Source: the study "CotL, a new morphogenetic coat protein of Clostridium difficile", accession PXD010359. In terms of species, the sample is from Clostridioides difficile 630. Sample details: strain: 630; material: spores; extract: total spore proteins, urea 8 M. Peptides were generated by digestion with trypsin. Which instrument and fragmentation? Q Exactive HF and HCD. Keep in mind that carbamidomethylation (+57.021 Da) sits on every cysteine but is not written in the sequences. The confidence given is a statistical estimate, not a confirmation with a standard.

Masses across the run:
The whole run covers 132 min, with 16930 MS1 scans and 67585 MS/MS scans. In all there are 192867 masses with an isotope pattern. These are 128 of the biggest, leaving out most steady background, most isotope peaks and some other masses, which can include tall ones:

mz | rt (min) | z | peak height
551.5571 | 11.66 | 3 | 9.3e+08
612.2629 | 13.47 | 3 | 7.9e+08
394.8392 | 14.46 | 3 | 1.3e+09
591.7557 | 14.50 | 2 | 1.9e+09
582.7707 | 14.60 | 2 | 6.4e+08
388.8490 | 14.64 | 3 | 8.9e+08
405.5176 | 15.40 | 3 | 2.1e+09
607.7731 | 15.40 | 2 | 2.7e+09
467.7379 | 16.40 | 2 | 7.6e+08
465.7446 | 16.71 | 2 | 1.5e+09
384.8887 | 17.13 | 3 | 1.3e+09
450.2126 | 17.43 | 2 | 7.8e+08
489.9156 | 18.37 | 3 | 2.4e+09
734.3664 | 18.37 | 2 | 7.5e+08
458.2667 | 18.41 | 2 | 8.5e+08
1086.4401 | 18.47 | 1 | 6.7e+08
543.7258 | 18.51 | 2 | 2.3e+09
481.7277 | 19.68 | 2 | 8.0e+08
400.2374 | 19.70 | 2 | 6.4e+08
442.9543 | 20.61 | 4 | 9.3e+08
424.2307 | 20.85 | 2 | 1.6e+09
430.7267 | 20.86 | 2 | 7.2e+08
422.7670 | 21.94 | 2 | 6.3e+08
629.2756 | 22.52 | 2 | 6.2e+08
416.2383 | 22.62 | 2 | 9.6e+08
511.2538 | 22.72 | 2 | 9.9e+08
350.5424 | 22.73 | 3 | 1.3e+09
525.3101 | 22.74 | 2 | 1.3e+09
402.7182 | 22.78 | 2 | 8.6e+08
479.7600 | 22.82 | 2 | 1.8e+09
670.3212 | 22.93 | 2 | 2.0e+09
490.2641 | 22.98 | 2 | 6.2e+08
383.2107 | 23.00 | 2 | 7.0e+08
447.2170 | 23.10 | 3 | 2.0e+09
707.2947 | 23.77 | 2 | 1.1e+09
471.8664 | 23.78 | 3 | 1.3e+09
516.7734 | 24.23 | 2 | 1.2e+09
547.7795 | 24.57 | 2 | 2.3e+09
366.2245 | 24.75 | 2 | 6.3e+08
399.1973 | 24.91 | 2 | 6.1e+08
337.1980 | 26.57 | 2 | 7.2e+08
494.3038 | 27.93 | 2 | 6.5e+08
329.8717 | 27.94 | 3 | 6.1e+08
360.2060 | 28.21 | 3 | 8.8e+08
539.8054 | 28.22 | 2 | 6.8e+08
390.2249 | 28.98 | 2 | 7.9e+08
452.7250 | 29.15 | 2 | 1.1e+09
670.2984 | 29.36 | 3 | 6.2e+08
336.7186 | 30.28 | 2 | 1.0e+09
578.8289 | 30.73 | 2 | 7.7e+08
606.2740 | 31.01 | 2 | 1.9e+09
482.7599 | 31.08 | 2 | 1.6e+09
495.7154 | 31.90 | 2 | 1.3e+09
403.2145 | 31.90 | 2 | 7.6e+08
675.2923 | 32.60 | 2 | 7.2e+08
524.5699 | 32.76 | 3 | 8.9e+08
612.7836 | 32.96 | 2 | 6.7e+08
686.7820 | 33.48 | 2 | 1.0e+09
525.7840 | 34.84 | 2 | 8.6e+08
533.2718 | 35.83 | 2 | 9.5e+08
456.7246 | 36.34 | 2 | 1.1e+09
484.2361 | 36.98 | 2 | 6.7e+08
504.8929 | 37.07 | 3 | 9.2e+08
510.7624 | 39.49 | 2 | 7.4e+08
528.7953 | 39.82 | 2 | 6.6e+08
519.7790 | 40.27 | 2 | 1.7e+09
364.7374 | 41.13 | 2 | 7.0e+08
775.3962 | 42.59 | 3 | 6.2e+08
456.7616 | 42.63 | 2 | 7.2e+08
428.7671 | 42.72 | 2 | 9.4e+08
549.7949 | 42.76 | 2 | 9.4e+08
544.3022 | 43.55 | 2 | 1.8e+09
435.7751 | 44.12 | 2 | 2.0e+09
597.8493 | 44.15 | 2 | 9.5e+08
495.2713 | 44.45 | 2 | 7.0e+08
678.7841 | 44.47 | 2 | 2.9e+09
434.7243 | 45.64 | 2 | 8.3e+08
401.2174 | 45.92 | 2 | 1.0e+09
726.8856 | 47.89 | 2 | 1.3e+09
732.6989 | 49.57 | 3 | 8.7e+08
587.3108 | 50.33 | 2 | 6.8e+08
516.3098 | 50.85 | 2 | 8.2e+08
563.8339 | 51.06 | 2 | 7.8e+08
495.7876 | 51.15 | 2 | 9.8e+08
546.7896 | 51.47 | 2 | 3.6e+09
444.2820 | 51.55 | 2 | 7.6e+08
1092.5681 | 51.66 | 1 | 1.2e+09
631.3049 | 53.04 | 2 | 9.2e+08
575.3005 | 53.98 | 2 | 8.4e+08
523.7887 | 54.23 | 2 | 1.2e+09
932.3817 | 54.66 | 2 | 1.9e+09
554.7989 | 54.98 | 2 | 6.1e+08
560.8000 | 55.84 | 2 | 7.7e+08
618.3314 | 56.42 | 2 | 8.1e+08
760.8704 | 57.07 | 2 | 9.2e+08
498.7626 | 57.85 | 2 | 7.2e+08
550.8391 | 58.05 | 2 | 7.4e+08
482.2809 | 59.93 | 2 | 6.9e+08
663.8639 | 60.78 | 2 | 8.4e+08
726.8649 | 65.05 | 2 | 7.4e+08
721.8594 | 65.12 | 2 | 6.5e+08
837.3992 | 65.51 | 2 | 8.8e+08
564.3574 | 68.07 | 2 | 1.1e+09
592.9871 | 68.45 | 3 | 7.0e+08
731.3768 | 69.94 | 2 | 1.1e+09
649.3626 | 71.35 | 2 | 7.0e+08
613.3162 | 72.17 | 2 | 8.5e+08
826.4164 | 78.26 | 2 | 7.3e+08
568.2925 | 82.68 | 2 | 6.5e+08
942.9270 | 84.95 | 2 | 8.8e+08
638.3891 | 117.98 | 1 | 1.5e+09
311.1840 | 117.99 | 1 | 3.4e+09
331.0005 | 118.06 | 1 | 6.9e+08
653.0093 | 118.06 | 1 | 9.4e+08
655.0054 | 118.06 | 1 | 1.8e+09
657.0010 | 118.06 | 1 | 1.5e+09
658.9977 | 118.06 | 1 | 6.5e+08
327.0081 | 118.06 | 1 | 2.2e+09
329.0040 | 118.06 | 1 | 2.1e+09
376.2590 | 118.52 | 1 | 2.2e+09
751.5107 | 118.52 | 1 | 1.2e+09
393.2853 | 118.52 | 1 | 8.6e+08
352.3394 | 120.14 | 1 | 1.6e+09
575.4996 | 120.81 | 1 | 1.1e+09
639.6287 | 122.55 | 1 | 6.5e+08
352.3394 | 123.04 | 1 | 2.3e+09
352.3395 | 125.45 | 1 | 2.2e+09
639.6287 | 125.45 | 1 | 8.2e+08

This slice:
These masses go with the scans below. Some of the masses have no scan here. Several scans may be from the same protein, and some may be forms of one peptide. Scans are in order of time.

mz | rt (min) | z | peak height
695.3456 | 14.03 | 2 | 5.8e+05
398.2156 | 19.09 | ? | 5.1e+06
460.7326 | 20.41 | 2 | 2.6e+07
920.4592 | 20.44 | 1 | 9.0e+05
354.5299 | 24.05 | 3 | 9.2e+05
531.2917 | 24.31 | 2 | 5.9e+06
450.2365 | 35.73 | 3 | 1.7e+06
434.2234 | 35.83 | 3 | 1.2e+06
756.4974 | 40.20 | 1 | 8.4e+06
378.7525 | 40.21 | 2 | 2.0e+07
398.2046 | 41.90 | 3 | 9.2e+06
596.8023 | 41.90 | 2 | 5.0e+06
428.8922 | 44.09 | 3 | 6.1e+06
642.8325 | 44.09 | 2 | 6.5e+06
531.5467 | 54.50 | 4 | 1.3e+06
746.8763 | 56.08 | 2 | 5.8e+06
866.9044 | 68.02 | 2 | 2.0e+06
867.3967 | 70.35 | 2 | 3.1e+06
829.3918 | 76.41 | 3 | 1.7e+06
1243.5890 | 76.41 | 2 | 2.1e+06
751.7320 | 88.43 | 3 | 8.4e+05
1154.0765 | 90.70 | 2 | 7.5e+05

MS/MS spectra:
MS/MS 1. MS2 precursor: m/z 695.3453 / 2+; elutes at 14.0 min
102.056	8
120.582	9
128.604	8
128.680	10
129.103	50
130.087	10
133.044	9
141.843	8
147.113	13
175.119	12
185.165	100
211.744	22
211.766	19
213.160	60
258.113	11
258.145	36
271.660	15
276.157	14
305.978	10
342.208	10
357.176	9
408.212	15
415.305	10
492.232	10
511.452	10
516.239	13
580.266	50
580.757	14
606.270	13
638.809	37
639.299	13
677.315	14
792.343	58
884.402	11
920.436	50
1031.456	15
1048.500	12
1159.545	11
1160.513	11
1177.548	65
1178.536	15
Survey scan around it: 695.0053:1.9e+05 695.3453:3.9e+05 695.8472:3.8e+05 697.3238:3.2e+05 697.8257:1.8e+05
Suggested sequence: IVEQKDANSEEK - 0.99
Source protein: Bifunctional protein GlmU (glmU, Q181B4)
Fragment annotation: 102.056 immonium E, 129.103 y1-H2O, 130.087 y1-NH3, 147.113 y1, 185.165 a2, 213.160 b2, 258.145 y2-H2O, 276.157 y2, 342.208 b3, 492.232 y4, 516.239 y9-NH3++, 580.266 y10-H2O++, 580.757 y10-NH3++, 606.270 y5, 638.809 y11++, 677.315 y6, 792.343 y7, 920.436 y8, 1048.500 y9, 1159.545 y10-H2O, 1160.513 y10-NH3, 1177.548 y10

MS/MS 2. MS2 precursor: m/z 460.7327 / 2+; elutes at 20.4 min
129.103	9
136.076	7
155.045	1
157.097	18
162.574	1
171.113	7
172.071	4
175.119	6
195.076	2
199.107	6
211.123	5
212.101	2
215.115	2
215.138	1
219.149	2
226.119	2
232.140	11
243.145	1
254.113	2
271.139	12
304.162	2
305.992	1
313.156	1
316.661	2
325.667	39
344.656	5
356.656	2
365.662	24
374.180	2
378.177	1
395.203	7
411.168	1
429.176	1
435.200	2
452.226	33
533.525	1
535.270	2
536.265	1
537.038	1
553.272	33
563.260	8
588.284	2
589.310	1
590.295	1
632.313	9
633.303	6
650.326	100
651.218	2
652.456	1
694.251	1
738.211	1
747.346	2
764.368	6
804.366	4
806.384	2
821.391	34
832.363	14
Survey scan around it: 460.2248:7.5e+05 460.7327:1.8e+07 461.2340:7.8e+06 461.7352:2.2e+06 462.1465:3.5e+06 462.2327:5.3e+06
Suggested sequence: VGNPTGYGR - 0.99
Source protein: Bifunctional protein GlmU (glmU, Q181B4)
Fragment annotation: 129.103 a2, 136.076 immonium Y, 157.097 b2, 171.113 int. PT-CO, 172.071 int. GN, 175.119 y1, 199.107 int. PT, 212.101 int. NP, 215.115 y2-NH3, 232.140 y2, 243.145 a3, 254.113 b3-NH3, 271.139 b3, 316.661 y6-H2O++, 325.667 y6++, 378.177 y3-NH3, 395.203 y3, 435.200 y4-NH3, 452.226 y4, 553.272 y5, 632.313 y6-H2O, 633.303 y6-NH3, 650.326 y6, 747.346 y7-NH3, 764.368 y7, 804.366 y8-NH3, 821.391 y8

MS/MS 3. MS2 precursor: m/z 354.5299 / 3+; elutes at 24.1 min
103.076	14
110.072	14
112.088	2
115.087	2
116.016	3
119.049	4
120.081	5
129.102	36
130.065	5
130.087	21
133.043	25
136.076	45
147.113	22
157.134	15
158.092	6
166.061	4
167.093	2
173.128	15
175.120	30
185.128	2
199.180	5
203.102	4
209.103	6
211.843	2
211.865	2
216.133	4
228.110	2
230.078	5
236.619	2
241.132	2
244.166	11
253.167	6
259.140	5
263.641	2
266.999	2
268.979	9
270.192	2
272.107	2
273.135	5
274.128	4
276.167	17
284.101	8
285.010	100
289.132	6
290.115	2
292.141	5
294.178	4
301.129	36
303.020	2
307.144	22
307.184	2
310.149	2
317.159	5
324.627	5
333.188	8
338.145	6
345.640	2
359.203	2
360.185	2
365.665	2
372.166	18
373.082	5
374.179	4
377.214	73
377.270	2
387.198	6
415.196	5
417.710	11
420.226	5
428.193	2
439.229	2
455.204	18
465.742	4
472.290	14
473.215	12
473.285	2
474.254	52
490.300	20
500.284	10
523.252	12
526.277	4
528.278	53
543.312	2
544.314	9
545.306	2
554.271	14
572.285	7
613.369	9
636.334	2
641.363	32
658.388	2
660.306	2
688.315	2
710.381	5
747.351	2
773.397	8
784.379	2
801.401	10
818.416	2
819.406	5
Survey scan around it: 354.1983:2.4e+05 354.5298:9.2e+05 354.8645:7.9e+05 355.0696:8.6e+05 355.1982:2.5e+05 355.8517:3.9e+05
Suggested sequence: YHATVLTTR - 0.99
Source protein: Bifunctional protein GlmU (glmU, Q181B4)
Fragment annotation: 110.072 immonium H, 112.088 immonium R-NH3, 136.076 immonium Y, 158.092 y1-NH3, 175.120 y1, 259.140 y2-NH3, 273.135 a2, 276.167 y2, 292.141 int. HAT-H2O, 301.129 b2, 310.149 int. HAT, 359.203 y3-H2O, 360.185 y3-NH3, 372.166 b3, 377.214 y3, 455.204 b4-H2O, 472.290 y4-H2O, 473.215 b4, 490.300 y4, 554.271 b5-H2O, 572.285 b5

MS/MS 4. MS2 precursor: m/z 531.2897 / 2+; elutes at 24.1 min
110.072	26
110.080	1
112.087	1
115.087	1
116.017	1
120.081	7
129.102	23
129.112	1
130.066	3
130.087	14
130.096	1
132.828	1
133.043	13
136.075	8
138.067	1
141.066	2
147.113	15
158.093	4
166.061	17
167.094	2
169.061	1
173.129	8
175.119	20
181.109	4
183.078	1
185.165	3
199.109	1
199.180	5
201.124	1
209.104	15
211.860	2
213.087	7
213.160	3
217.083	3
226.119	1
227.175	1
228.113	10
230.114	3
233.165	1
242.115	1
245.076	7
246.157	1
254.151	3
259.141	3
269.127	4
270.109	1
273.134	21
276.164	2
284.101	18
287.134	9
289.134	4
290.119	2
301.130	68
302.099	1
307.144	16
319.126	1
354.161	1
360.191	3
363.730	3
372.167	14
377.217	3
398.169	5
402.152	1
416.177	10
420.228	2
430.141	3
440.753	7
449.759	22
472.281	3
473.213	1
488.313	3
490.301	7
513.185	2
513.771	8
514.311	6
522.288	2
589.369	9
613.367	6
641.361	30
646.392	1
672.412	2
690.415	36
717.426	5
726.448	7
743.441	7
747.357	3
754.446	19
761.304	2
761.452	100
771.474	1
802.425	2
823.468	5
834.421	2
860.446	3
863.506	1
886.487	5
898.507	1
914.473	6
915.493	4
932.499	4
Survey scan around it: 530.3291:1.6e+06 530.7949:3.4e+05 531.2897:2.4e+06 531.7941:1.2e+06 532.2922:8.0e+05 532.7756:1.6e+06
Same neutral mass as scan 3, at another charge and at about the same time. Shared peaks include that scan's b2, b3, b4, y1, y2, y3 and y4.
Suggested sequence: YHATVLTTR - 0.99
Source protein: Bifunctional protein GlmU (glmU, Q181B4)
Fragment annotation: 110.072 immonium H, 112.087 immonium R-NH3, 129.112 immonium R, 136.075 immonium Y, 158.093 y1-NH3, 173.129 int. TV-CO, 175.119 y1, 181.109 int. HA-CO, 185.165 int. VL-CO, 201.124 int. TV, 209.104 int. HA, 213.160 int. VL, 259.141 y2-NH3, 273.134 a2, 276.164 y2, 301.130 b2, 354.161 b3-H2O, 360.191 y3-NH3, 372.167 b3, 377.217 y3, 440.753 y8-H2O++, 449.759 y8++, 472.281 y4-H2O, 473.213 b4, 490.301 y4, 522.288 precursor-H2O++, 589.369 y5, 672.412 y6-H2O, 690.415 y6, 743.441 y7-H2O, 761.452 y7, 898.507 y8

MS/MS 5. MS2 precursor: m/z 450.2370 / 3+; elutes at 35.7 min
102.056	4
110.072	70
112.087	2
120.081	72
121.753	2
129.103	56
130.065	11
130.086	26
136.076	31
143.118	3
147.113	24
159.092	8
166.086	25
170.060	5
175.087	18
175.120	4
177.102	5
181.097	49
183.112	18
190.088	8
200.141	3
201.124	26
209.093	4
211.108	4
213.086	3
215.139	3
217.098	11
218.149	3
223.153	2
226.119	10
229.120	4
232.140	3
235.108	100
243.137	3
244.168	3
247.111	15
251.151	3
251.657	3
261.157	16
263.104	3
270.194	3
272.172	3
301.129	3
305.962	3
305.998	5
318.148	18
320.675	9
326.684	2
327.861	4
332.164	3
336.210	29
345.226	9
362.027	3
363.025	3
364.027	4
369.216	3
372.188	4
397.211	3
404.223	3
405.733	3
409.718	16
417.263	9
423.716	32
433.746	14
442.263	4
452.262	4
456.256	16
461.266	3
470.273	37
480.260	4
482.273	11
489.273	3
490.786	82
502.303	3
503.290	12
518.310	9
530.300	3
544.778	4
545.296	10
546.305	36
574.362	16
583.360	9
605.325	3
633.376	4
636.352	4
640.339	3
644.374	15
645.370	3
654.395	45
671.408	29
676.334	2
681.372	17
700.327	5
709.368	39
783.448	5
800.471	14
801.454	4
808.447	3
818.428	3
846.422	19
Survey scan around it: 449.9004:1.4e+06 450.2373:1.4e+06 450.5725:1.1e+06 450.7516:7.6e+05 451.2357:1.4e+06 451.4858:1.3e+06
Suggested sequence: RLFEYHIENK - 0.99
Source protein: Bifunctional protein GlmU (glmU, Q181B4)
Fragment annotation: 102.056 immonium E, 110.072 immonium H, 112.087 immonium R-NH3, 120.081 immonium F, 129.103 y1-H2O, 130.086 y1-NH3, 136.076 immonium Y, 147.113 y1, 243.137 y4-H2O++, 261.157 y2, 270.194 b2, 320.675 y5++, 372.188 y3-H2O, 417.263 b3, 423.716 b6++, 480.260 b7++, 503.290 y4, 518.310 a4, 544.778 b8++, 546.305 b4, 640.339 y5, 681.372 a5, 709.368 b5, 818.428 a6, 846.422 b6

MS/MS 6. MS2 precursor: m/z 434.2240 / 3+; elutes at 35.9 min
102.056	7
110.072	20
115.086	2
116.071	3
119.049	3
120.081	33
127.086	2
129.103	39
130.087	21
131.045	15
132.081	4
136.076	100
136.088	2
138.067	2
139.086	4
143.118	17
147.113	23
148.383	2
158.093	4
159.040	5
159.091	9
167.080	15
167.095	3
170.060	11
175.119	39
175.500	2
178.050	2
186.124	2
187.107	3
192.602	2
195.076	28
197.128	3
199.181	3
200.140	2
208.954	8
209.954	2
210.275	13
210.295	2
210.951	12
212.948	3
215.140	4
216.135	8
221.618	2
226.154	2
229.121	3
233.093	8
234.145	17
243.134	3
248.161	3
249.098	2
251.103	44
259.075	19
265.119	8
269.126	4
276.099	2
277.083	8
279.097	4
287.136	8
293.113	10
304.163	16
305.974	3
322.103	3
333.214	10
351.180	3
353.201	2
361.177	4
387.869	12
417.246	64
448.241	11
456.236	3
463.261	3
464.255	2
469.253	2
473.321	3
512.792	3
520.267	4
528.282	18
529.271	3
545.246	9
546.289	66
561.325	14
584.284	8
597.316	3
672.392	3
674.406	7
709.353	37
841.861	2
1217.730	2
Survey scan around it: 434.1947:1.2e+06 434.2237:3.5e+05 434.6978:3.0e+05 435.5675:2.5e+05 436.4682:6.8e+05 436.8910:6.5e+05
Suggested sequence: EM(ox)VNHIIDVSK - 0.99
Source protein: Bifunctional protein GlmU (glmU, Q181B4)
Fragment annotation: 102.056 a1, 110.072 immonium H, 129.103 y1-H2O, 130.087 y1-NH3, 147.113 y1, 216.135 y2-H2O, 234.145 y2, 259.075 b2-H2O, 277.083 b2, 333.214 y3, 448.241 y4, 463.261 y8++, 512.792 y9++, 561.325 y5, 674.406 y6

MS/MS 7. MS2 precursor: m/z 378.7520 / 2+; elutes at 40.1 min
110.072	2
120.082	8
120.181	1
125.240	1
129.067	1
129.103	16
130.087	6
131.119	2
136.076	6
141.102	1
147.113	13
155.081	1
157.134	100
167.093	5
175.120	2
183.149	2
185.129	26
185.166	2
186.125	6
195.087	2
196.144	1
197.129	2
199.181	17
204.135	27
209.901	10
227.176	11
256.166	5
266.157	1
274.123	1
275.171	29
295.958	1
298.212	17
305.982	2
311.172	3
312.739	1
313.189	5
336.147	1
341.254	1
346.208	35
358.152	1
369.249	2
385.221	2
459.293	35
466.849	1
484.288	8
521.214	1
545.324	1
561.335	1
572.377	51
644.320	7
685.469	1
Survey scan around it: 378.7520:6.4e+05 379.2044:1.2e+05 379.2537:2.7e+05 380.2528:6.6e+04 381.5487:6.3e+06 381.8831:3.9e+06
Suggested sequence: AIILAAGK - 0.99
Source protein: Bifunctional protein GlmU (glmU, Q181B4)
Fragment annotation: 129.067 int. AG, 129.103 y1-H2O, 130.087 y1-NH3, 147.113 y1, 157.134 a2, 185.129 b2, 186.125 y2-H2O, 199.181 int. II-CO, 204.135 y2, 227.176 int. II, 256.166 int. LAA, 275.171 y3, 298.212 b3, 313.189 int. LAAG, 346.208 y4, 369.249 int. ILAA, 459.293 y5, 572.377 y6, 685.469 y7

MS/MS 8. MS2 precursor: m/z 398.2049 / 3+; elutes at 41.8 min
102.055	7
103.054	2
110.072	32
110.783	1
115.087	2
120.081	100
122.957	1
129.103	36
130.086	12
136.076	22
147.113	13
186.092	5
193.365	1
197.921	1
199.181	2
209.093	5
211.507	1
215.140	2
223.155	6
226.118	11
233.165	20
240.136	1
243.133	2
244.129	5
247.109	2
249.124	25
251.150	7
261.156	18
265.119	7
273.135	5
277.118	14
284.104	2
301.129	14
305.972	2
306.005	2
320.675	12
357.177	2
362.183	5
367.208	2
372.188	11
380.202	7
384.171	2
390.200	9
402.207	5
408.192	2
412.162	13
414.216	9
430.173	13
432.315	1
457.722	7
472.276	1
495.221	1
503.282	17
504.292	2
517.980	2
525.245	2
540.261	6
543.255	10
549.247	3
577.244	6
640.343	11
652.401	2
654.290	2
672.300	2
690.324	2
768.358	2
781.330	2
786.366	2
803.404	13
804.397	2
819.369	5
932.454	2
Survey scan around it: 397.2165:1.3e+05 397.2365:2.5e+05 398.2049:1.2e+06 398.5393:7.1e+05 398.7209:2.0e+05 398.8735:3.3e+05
Relative to scan 5, the neutral mass is about 156.10 Da lighter. Shared peaks include scan 5's y1, y4, y5 and y5++. Shifted by that mass, divided by the ion's charge: that scan's b4 to 390.200 (b3 here), b6 to 690.324 (b5 here), b7++ to 402.207 (b6++ here).
Suggested sequence: LFEYHIENK - 0.99
Source protein: Bifunctional protein GlmU (glmU, Q181B4)
Fragment annotation: 102.055 immonium E, 110.072 immonium H, 120.081 immonium F, 129.103 y1-H2O, 130.086 y1-NH3, 136.076 immonium Y, 147.113 y1, 215.140 int. IE-CO, 223.155 int. HI-CO, 233.165 a2, 243.133 int. IE, 244.129 y2-NH3, 249.124 int. FE-CO, 251.150 int. HI, 261.156 b2, 273.135 int. YH-CO, 277.118 int. FE, 301.129 int. YH, 320.675 y5++, 357.177 int. IEN, 372.188 b3-H2O, 390.200 b3, 402.207 b6++, 412.162 int. EYH-H2O, 414.216 int. YHI, 430.173 int. EYH, 457.722 b7-H2O++, 503.282 y4, 540.261 y8++, 543.255 int. EYHI, 577.244 int. FEYH, 640.343 y5, 690.324 b5, 786.366 y6-NH3, 803.404 b6, 932.454 b7

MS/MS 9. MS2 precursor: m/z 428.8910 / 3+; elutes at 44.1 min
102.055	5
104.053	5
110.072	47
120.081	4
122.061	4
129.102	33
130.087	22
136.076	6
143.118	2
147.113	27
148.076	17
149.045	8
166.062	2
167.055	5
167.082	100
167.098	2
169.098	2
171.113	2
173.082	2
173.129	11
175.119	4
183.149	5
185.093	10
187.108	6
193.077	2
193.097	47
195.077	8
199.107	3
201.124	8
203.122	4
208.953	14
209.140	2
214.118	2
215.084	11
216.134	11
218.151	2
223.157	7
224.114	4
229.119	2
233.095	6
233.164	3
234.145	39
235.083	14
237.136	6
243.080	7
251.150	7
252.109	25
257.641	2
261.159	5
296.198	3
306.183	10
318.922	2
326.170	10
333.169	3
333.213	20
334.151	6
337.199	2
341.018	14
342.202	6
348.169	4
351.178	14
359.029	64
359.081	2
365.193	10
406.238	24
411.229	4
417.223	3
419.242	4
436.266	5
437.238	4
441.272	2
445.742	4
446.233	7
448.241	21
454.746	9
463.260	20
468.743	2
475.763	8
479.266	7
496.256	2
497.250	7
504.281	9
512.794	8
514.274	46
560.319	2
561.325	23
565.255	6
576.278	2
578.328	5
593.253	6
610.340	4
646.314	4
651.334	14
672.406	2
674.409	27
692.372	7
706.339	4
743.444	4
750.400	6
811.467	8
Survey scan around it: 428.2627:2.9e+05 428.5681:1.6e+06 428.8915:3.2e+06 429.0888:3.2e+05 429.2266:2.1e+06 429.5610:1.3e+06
Compared with scan 6, this peptide measures about 16.00 Da lighter. The peaks in common include scan 6's y1, y2, y3, y4, y5, y6, y8++ and y9++.
Suggested sequence: EMVNHIIDVSK - 0.99
Source protein: Bifunctional protein GlmU (glmU, Q181B4)
Fragment annotation: 102.055 a1, 104.053 immonium M, 110.072 immonium H, 129.102 y1-H2O, 130.087 y1-NH3, 147.113 y1, 216.134 y2-H2O, 233.095 a2, 234.145 y2, 243.080 b2-H2O, 333.213 y3, 342.202 int. IID, 351.178 int. VNH, 365.193 int. NHI, 406.238 y7++, 441.272 int. IIDV, 448.241 y4, 454.746 y8-NH3++, 463.260 y8++, 479.266 int. HIID, 504.281 y9-NH3++, 512.794 y9++, 561.325 y5, 593.253 b5-H2O, 674.409 y6, 706.339 b6-H2O, 811.467 y7

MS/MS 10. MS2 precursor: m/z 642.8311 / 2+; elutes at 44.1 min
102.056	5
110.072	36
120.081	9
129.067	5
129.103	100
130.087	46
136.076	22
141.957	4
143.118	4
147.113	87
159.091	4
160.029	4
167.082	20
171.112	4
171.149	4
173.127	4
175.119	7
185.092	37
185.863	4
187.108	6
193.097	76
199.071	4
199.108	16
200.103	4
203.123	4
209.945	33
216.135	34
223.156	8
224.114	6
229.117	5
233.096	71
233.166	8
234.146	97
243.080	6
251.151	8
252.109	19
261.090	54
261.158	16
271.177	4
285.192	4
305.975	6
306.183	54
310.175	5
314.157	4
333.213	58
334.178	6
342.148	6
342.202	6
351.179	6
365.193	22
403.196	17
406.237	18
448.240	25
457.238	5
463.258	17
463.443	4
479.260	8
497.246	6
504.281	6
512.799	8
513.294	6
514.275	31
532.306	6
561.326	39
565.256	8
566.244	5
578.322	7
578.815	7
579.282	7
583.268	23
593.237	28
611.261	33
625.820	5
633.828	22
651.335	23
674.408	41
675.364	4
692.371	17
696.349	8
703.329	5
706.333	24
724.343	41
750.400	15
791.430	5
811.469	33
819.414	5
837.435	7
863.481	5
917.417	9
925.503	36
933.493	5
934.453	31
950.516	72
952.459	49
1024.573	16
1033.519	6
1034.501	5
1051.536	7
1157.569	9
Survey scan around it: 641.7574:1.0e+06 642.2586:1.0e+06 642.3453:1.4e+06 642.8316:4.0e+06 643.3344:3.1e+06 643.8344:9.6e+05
Same neutral mass as scan 9, in a different charge state and at about the same time. The peaks in common include scan 9's y3, y4, y5, y6, y7, y7++, y8++ and y9++.
Suggested sequence: EMVNHIIDVSK - 0.90
Source protein: Bifunctional protein GlmU (glmU, Q181B4)
Fragment annotation: 102.056 a1, 110.072 immonium H, 129.103 y1-H2O, 130.087 y1-NH3, 147.113 y1, 187.108 int. VS, 216.135 y2-H2O, 223.156 int. HI-CO, 224.114 int. NH-CO, 229.117 int. ID, 233.096 a2, 234.146 y2, 243.080 b2-H2O, 251.151 int. HI, 252.109 int. NH, 261.090 b2, 333.213 y3, 342.148 b3-H2O, 342.202 int. IID, 351.179 int. VNH, 365.193 int. NHI, 406.237 y7++, 448.240 y4, 463.258 y8++, 479.260 int. HIID, 504.281 y9-NH3++, 512.799 y9++, 561.326 y5, 578.322 y10++, 583.268 a5, 611.261 b5, 633.828 precursor-H2O++, 674.408 y6, 696.349 a6, 706.333 b6-H2O, 724.343 b6, 811.469 y7, 819.414 b7-H2O, 837.435 b7, 925.503 y8, 934.453 b8-H2O, 952.459 b8, 1024.573 y9, 1033.519 b9-H2O, 1034.501 b9-NH3, 1051.536 b9

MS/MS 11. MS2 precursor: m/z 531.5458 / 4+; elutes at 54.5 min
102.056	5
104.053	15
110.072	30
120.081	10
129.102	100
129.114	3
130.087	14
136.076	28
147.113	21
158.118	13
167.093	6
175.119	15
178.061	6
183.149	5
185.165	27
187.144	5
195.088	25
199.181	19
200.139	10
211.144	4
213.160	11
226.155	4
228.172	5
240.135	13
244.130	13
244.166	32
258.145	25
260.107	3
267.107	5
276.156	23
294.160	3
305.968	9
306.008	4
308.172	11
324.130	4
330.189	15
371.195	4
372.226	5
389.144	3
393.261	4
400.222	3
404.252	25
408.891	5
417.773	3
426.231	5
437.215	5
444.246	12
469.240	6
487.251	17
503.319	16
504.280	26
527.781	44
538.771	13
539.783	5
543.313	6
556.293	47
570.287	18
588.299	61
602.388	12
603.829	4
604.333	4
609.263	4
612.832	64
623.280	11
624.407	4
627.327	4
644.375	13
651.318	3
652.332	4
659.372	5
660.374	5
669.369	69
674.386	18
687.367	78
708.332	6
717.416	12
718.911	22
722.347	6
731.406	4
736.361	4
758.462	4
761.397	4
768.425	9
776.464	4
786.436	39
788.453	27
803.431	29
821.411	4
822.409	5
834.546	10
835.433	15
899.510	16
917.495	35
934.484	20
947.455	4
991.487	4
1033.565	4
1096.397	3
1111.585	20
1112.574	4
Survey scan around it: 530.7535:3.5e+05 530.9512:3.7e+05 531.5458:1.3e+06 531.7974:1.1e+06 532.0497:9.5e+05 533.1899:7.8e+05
Suggested sequence: SGVKDTVVILGHEADVVKEK - 0.99
Source protein: Bifunctional protein GlmU (glmU, Q181B4)
Fragment annotation: 102.056 immonium E, 110.072 immonium H, 129.102 y1-H2O, 130.087 y1-NH3, 147.113 y1, 167.093 int. GH-CO, 185.165 int. VI-CO, 195.088 int. GH, 213.160 int. VI, 228.172 int. VK, 244.130 b3, 258.145 y2-H2O, 267.107 int. HE, 276.156 y2, 308.172 int. LGH, 324.130 int. GHE, 371.195 y10+++, 372.226 b4, 400.222 int. GVKD, 404.252 y3, 408.891 y11+++, 437.215 int. LGHE, 444.246 int. VKDT, 469.240 b5-H2O, 487.251 b5, 503.319 y4, 527.781 y9++, 556.293 y10++, 570.287 b6-H2O, 588.299 b6, 602.388 y5, 603.829 y11-H2O++, 604.333 y11-H2O++ iso1, 612.832 y11++, 659.372 a7, 660.374 y18+++, 669.369 y12++, 687.367 b7, 717.416 y6, 718.911 y13++, 761.397 b15++, 768.425 b8-H2O, 786.436 b8, 788.453 y7, 917.495 y8, 1111.585 y10

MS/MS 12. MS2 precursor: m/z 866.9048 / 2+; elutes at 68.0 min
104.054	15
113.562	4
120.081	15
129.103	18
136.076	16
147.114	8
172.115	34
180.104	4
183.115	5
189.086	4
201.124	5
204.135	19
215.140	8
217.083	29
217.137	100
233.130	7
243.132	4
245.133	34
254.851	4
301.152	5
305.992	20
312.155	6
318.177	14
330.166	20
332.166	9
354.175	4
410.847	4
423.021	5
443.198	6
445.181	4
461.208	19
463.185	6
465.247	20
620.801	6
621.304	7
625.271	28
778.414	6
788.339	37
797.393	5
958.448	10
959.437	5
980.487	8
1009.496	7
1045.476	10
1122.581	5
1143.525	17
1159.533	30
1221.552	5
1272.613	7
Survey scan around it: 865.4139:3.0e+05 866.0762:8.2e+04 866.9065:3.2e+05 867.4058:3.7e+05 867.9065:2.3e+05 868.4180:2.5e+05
Suggested sequence: MISEINSGIYCFNGK - 0.99
Source protein: Bifunctional protein GlmU (glmU, Q181B4)
Fragment annotation: 104.054 immonium M, 120.081 immonium F, 129.103 y1-H2O, 136.076 immonium Y, 147.114 y1, 183.115 int. IS-H2O, 189.086 int. SE-CO, 201.124 int. IS, 204.135 y2, 217.083 int. SE, 217.137 a2, 245.133 b2, 301.152 y3-NH3, 312.155 int. ISE-H2O, 318.177 y3, 330.166 int. ISE, 332.166 b3, 443.198 b4-H2O, 461.208 b4, 465.247 y4, 625.271 y5, 788.339 y6, 958.448 y8, 1045.476 y9, 1159.533 y10, 1272.613 y11

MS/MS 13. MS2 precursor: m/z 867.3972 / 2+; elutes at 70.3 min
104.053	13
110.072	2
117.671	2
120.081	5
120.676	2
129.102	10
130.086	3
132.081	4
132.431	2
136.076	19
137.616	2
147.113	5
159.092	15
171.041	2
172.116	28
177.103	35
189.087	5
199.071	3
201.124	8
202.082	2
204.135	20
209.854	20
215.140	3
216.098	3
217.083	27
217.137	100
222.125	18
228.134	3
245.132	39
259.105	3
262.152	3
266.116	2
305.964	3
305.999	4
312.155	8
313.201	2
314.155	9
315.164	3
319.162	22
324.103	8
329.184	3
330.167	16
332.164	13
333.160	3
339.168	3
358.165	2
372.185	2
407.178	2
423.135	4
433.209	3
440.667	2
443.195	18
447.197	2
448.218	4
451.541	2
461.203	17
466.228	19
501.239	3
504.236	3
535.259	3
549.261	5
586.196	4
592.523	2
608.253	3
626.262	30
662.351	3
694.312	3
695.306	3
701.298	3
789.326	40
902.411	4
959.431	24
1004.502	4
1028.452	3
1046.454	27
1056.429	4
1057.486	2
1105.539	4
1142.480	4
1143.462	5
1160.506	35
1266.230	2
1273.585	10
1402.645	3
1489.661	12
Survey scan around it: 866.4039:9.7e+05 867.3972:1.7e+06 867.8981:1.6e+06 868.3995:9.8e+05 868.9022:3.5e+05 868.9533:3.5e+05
Relative to scan 12, this peptide measures about 0.98 Da heavier. The peaks in common include scan 12's b2, b3, b4, y1 and y2. Shifted by that mass: that scan's y3 to 319.162, y4 to 466.228, y5 to 626.262, y6 to 789.326, y8 to 959.431.
Suggested sequence: MISEINSGIYCFN(deam)GK - 0.99
Source protein: Bifunctional protein GlmU (glmU, Q181B4)
Fragment annotation: 104.053 immonium M, 120.081 immonium F, 129.102 y1-H2O, 130.086 y1-NH3, 136.076 immonium Y, 147.113 y1, 189.087 int. SE-CO, 199.071 int. SE-H2O, 201.124 int. IS, 202.082 int. NS, 204.135 y2, 217.083 int. SE, 217.137 a2, 228.134 int. IN, 245.132 b2, 259.105 int. NSG, 312.155 int. ISE-H2O, 314.155 b3-H2O, 315.164 int. INS, 319.162 y3, 324.103 int. YC, 330.167 int. ISE, 332.164 b3, 372.185 int. INSG, 423.135 int. CFN(deam), 433.209 a4, 443.195 b4-H2O, 448.218 y4-H2O, 461.203 b4, 466.228 y4, 586.196 int. YCFN(deam), 626.262 y5, 789.326 y6, 902.411 y7, 959.431 y8, 1028.452 y9-H2O, 1046.454 y9, 1142.480 y10-H2O, 1160.506 y10, 1273.585 y11, 1402.645 y12, 1489.661 y13

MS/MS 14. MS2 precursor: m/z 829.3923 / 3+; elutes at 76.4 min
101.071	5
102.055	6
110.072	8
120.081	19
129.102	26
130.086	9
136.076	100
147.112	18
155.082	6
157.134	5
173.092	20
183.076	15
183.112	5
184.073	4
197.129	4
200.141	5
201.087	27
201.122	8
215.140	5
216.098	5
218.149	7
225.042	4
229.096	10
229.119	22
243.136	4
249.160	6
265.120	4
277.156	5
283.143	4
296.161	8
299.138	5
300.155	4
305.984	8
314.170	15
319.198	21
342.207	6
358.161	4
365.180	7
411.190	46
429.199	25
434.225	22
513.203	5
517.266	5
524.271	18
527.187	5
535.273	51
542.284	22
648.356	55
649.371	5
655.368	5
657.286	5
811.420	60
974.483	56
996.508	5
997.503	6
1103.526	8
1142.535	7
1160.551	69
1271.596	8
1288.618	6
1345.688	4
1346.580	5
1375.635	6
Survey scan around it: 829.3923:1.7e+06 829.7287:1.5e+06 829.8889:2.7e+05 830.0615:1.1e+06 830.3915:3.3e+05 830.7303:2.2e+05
Suggested sequence: EALDLLNNNNSQGEYYLTDTAK - 0.99
Source protein: Bifunctional protein GlmU (glmU, Q181B4)
Fragment annotation: 101.071 immonium Q, 102.055 a1, 129.102 y1-H2O, 130.086 y1-NH3, 136.076 immonium Y, 147.112 y1, 173.092 a2, 183.076 b2-H2O, 197.129 int. LT-H2O, 200.141 y2-H2O, 201.087 b2, 201.122 y2-NH3, 215.140 int. LT, 216.098 int. SQ, 218.149 y2, 229.096 int. NN, 229.119 int. LD, 249.160 int. YL-CO, 277.156 int. YL, 296.161 b3-H2O, 300.155 int. ALD, 314.170 b3, 319.198 y3, 411.190 b4-H2O, 429.199 b4, 434.225 y4, 517.266 y5-H2O, 524.271 b5-H2O, 535.273 y5, 542.284 b5, 648.356 y6, 655.368 b6, 811.420 y7, 974.483 y8, 997.503 b9, 1103.526 y9, 1142.535 y10-H2O, 1160.551 y10, 1271.596 y11-NH3, 1288.618 y11, 1375.635 y12

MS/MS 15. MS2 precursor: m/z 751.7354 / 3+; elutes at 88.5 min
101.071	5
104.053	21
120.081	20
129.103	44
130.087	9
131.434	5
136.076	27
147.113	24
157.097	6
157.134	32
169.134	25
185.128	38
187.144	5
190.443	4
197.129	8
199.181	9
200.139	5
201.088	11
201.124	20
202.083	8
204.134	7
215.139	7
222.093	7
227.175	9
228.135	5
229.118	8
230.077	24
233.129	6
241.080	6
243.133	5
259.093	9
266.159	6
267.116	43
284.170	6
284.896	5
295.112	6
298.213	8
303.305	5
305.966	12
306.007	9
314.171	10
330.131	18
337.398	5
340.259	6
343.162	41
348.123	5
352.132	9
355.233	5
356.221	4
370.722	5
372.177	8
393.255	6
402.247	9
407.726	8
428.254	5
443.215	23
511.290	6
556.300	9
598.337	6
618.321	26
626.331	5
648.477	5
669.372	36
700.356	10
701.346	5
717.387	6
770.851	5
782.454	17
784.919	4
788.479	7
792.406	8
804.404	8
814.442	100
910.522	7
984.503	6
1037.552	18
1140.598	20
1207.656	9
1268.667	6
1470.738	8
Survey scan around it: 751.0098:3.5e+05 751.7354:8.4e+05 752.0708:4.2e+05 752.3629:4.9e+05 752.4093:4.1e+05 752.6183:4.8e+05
Suggested sequence: LAEEIIIAMQTEQLGTGHAVK via the M+1 peak - 0.99
Source protein: Bifunctional protein GlmU (glmU, Q181B4)
Fragment annotation: 101.071 immonium Q, 104.053 immonium M, 129.103 y1-H2O, 130.087 y1-NH3, 147.113 y1, 157.134 a2, 185.128 b2, 298.213 int. IIA, 314.171 b3, 330.131 int. AEE, 340.259 int. III, 356.221 int. EII, 372.177 int. EEI, 443.215 b4, 511.290 y5, 556.300 b5, 626.331 y12-NH3++, 669.372 b6, 700.356 y13++, 782.454 b7, 792.406 y15++, 910.522 y9, 1140.598 y11, 1268.667 y12, 1470.738 b13

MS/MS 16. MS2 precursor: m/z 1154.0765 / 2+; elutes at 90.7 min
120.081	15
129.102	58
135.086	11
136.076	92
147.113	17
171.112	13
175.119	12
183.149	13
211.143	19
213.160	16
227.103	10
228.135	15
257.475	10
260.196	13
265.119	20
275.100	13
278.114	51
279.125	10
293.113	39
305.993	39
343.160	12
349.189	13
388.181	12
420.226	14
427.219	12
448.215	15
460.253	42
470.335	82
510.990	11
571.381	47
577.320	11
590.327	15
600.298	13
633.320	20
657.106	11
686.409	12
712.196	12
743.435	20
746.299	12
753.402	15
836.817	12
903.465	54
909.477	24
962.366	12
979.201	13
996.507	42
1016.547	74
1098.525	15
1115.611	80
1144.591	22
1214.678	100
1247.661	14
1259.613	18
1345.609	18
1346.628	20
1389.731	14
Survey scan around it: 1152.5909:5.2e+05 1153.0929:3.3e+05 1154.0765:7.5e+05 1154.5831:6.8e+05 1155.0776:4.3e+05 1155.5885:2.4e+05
Suggested sequence: EYINDEDTIVVLCGDTPLIK - 0.99
Source protein: Bifunctional protein GlmU (glmU, Q181B4)
Fragment annotation: 129.102 y1-H2O, 136.076 immonium Y, 147.113 y1, 183.149 int. PL-CO, 211.143 int. PL, 213.160 int. IV, 228.135 int. IN, 260.196 y2, 265.119 a2, 275.100 b2-H2O, 293.113 b2, 343.160 int. IND, 388.181 b3-H2O, 427.219 int. DTPL, 470.335 y4, 571.381 y5, 686.409 y6, 743.435 y7, 746.299 b6-H2O, 903.465 y8, 962.366 b8-H2O, 1016.547 y9, 1115.611 y10, 1214.678 y11

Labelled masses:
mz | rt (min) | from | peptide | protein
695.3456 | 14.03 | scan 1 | IVEQKDANSEEK | glmU
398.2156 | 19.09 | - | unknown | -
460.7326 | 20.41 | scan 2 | VGNPTGYGR | glmU
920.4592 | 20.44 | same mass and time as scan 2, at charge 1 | VGNPTGYGR | glmU
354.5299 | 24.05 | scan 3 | YHATVLTTR | glmU
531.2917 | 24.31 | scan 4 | YHATVLTTR | glmU
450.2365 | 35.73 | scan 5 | RLFEYHIENK | glmU
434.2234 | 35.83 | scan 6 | EM(ox)VNHIIDVSK | glmU
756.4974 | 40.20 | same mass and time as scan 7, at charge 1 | AIILAAGK | glmU
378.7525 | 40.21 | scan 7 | AIILAAGK | glmU
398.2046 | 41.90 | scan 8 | LFEYHIENK | glmU
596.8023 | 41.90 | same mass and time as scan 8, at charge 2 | LFEYHIENK | glmU
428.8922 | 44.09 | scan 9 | EMVNHIIDVSK | glmU
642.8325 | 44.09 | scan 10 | EMVNHIIDVSK | glmU
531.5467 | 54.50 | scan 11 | SGVKDTVVILGHEADVVKEK | glmU
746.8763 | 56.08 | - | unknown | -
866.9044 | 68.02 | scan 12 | MISEINSGIYCFNGK | glmU
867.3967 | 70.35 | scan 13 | MISEINSGIYCFN(deam)GK | glmU
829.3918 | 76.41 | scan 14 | EALDLLNNNNSQGEYYLTDTAK | glmU
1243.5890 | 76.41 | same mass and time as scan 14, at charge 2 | EALDLLNNNNSQGEYYLTDTAK | glmU
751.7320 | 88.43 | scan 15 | LAEEIIIAMQTEQLGTGHAVK via the M+1 peak | glmU
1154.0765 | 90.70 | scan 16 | EYINDEDTIVVLCGDTPLIK | glmU

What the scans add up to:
- Scans 1, 2, 3, 4, 5, 6, 7, 8, 9, 10, 11, 12, 13, 14, 15 and 16: 12 peptides of Bifunctional protein GlmU (glmU, Q181B4). These scans cover residues 5-12, 31-41, 43-83, 87-106, 112-139, 151-177 and 181-202 of its 459 residues.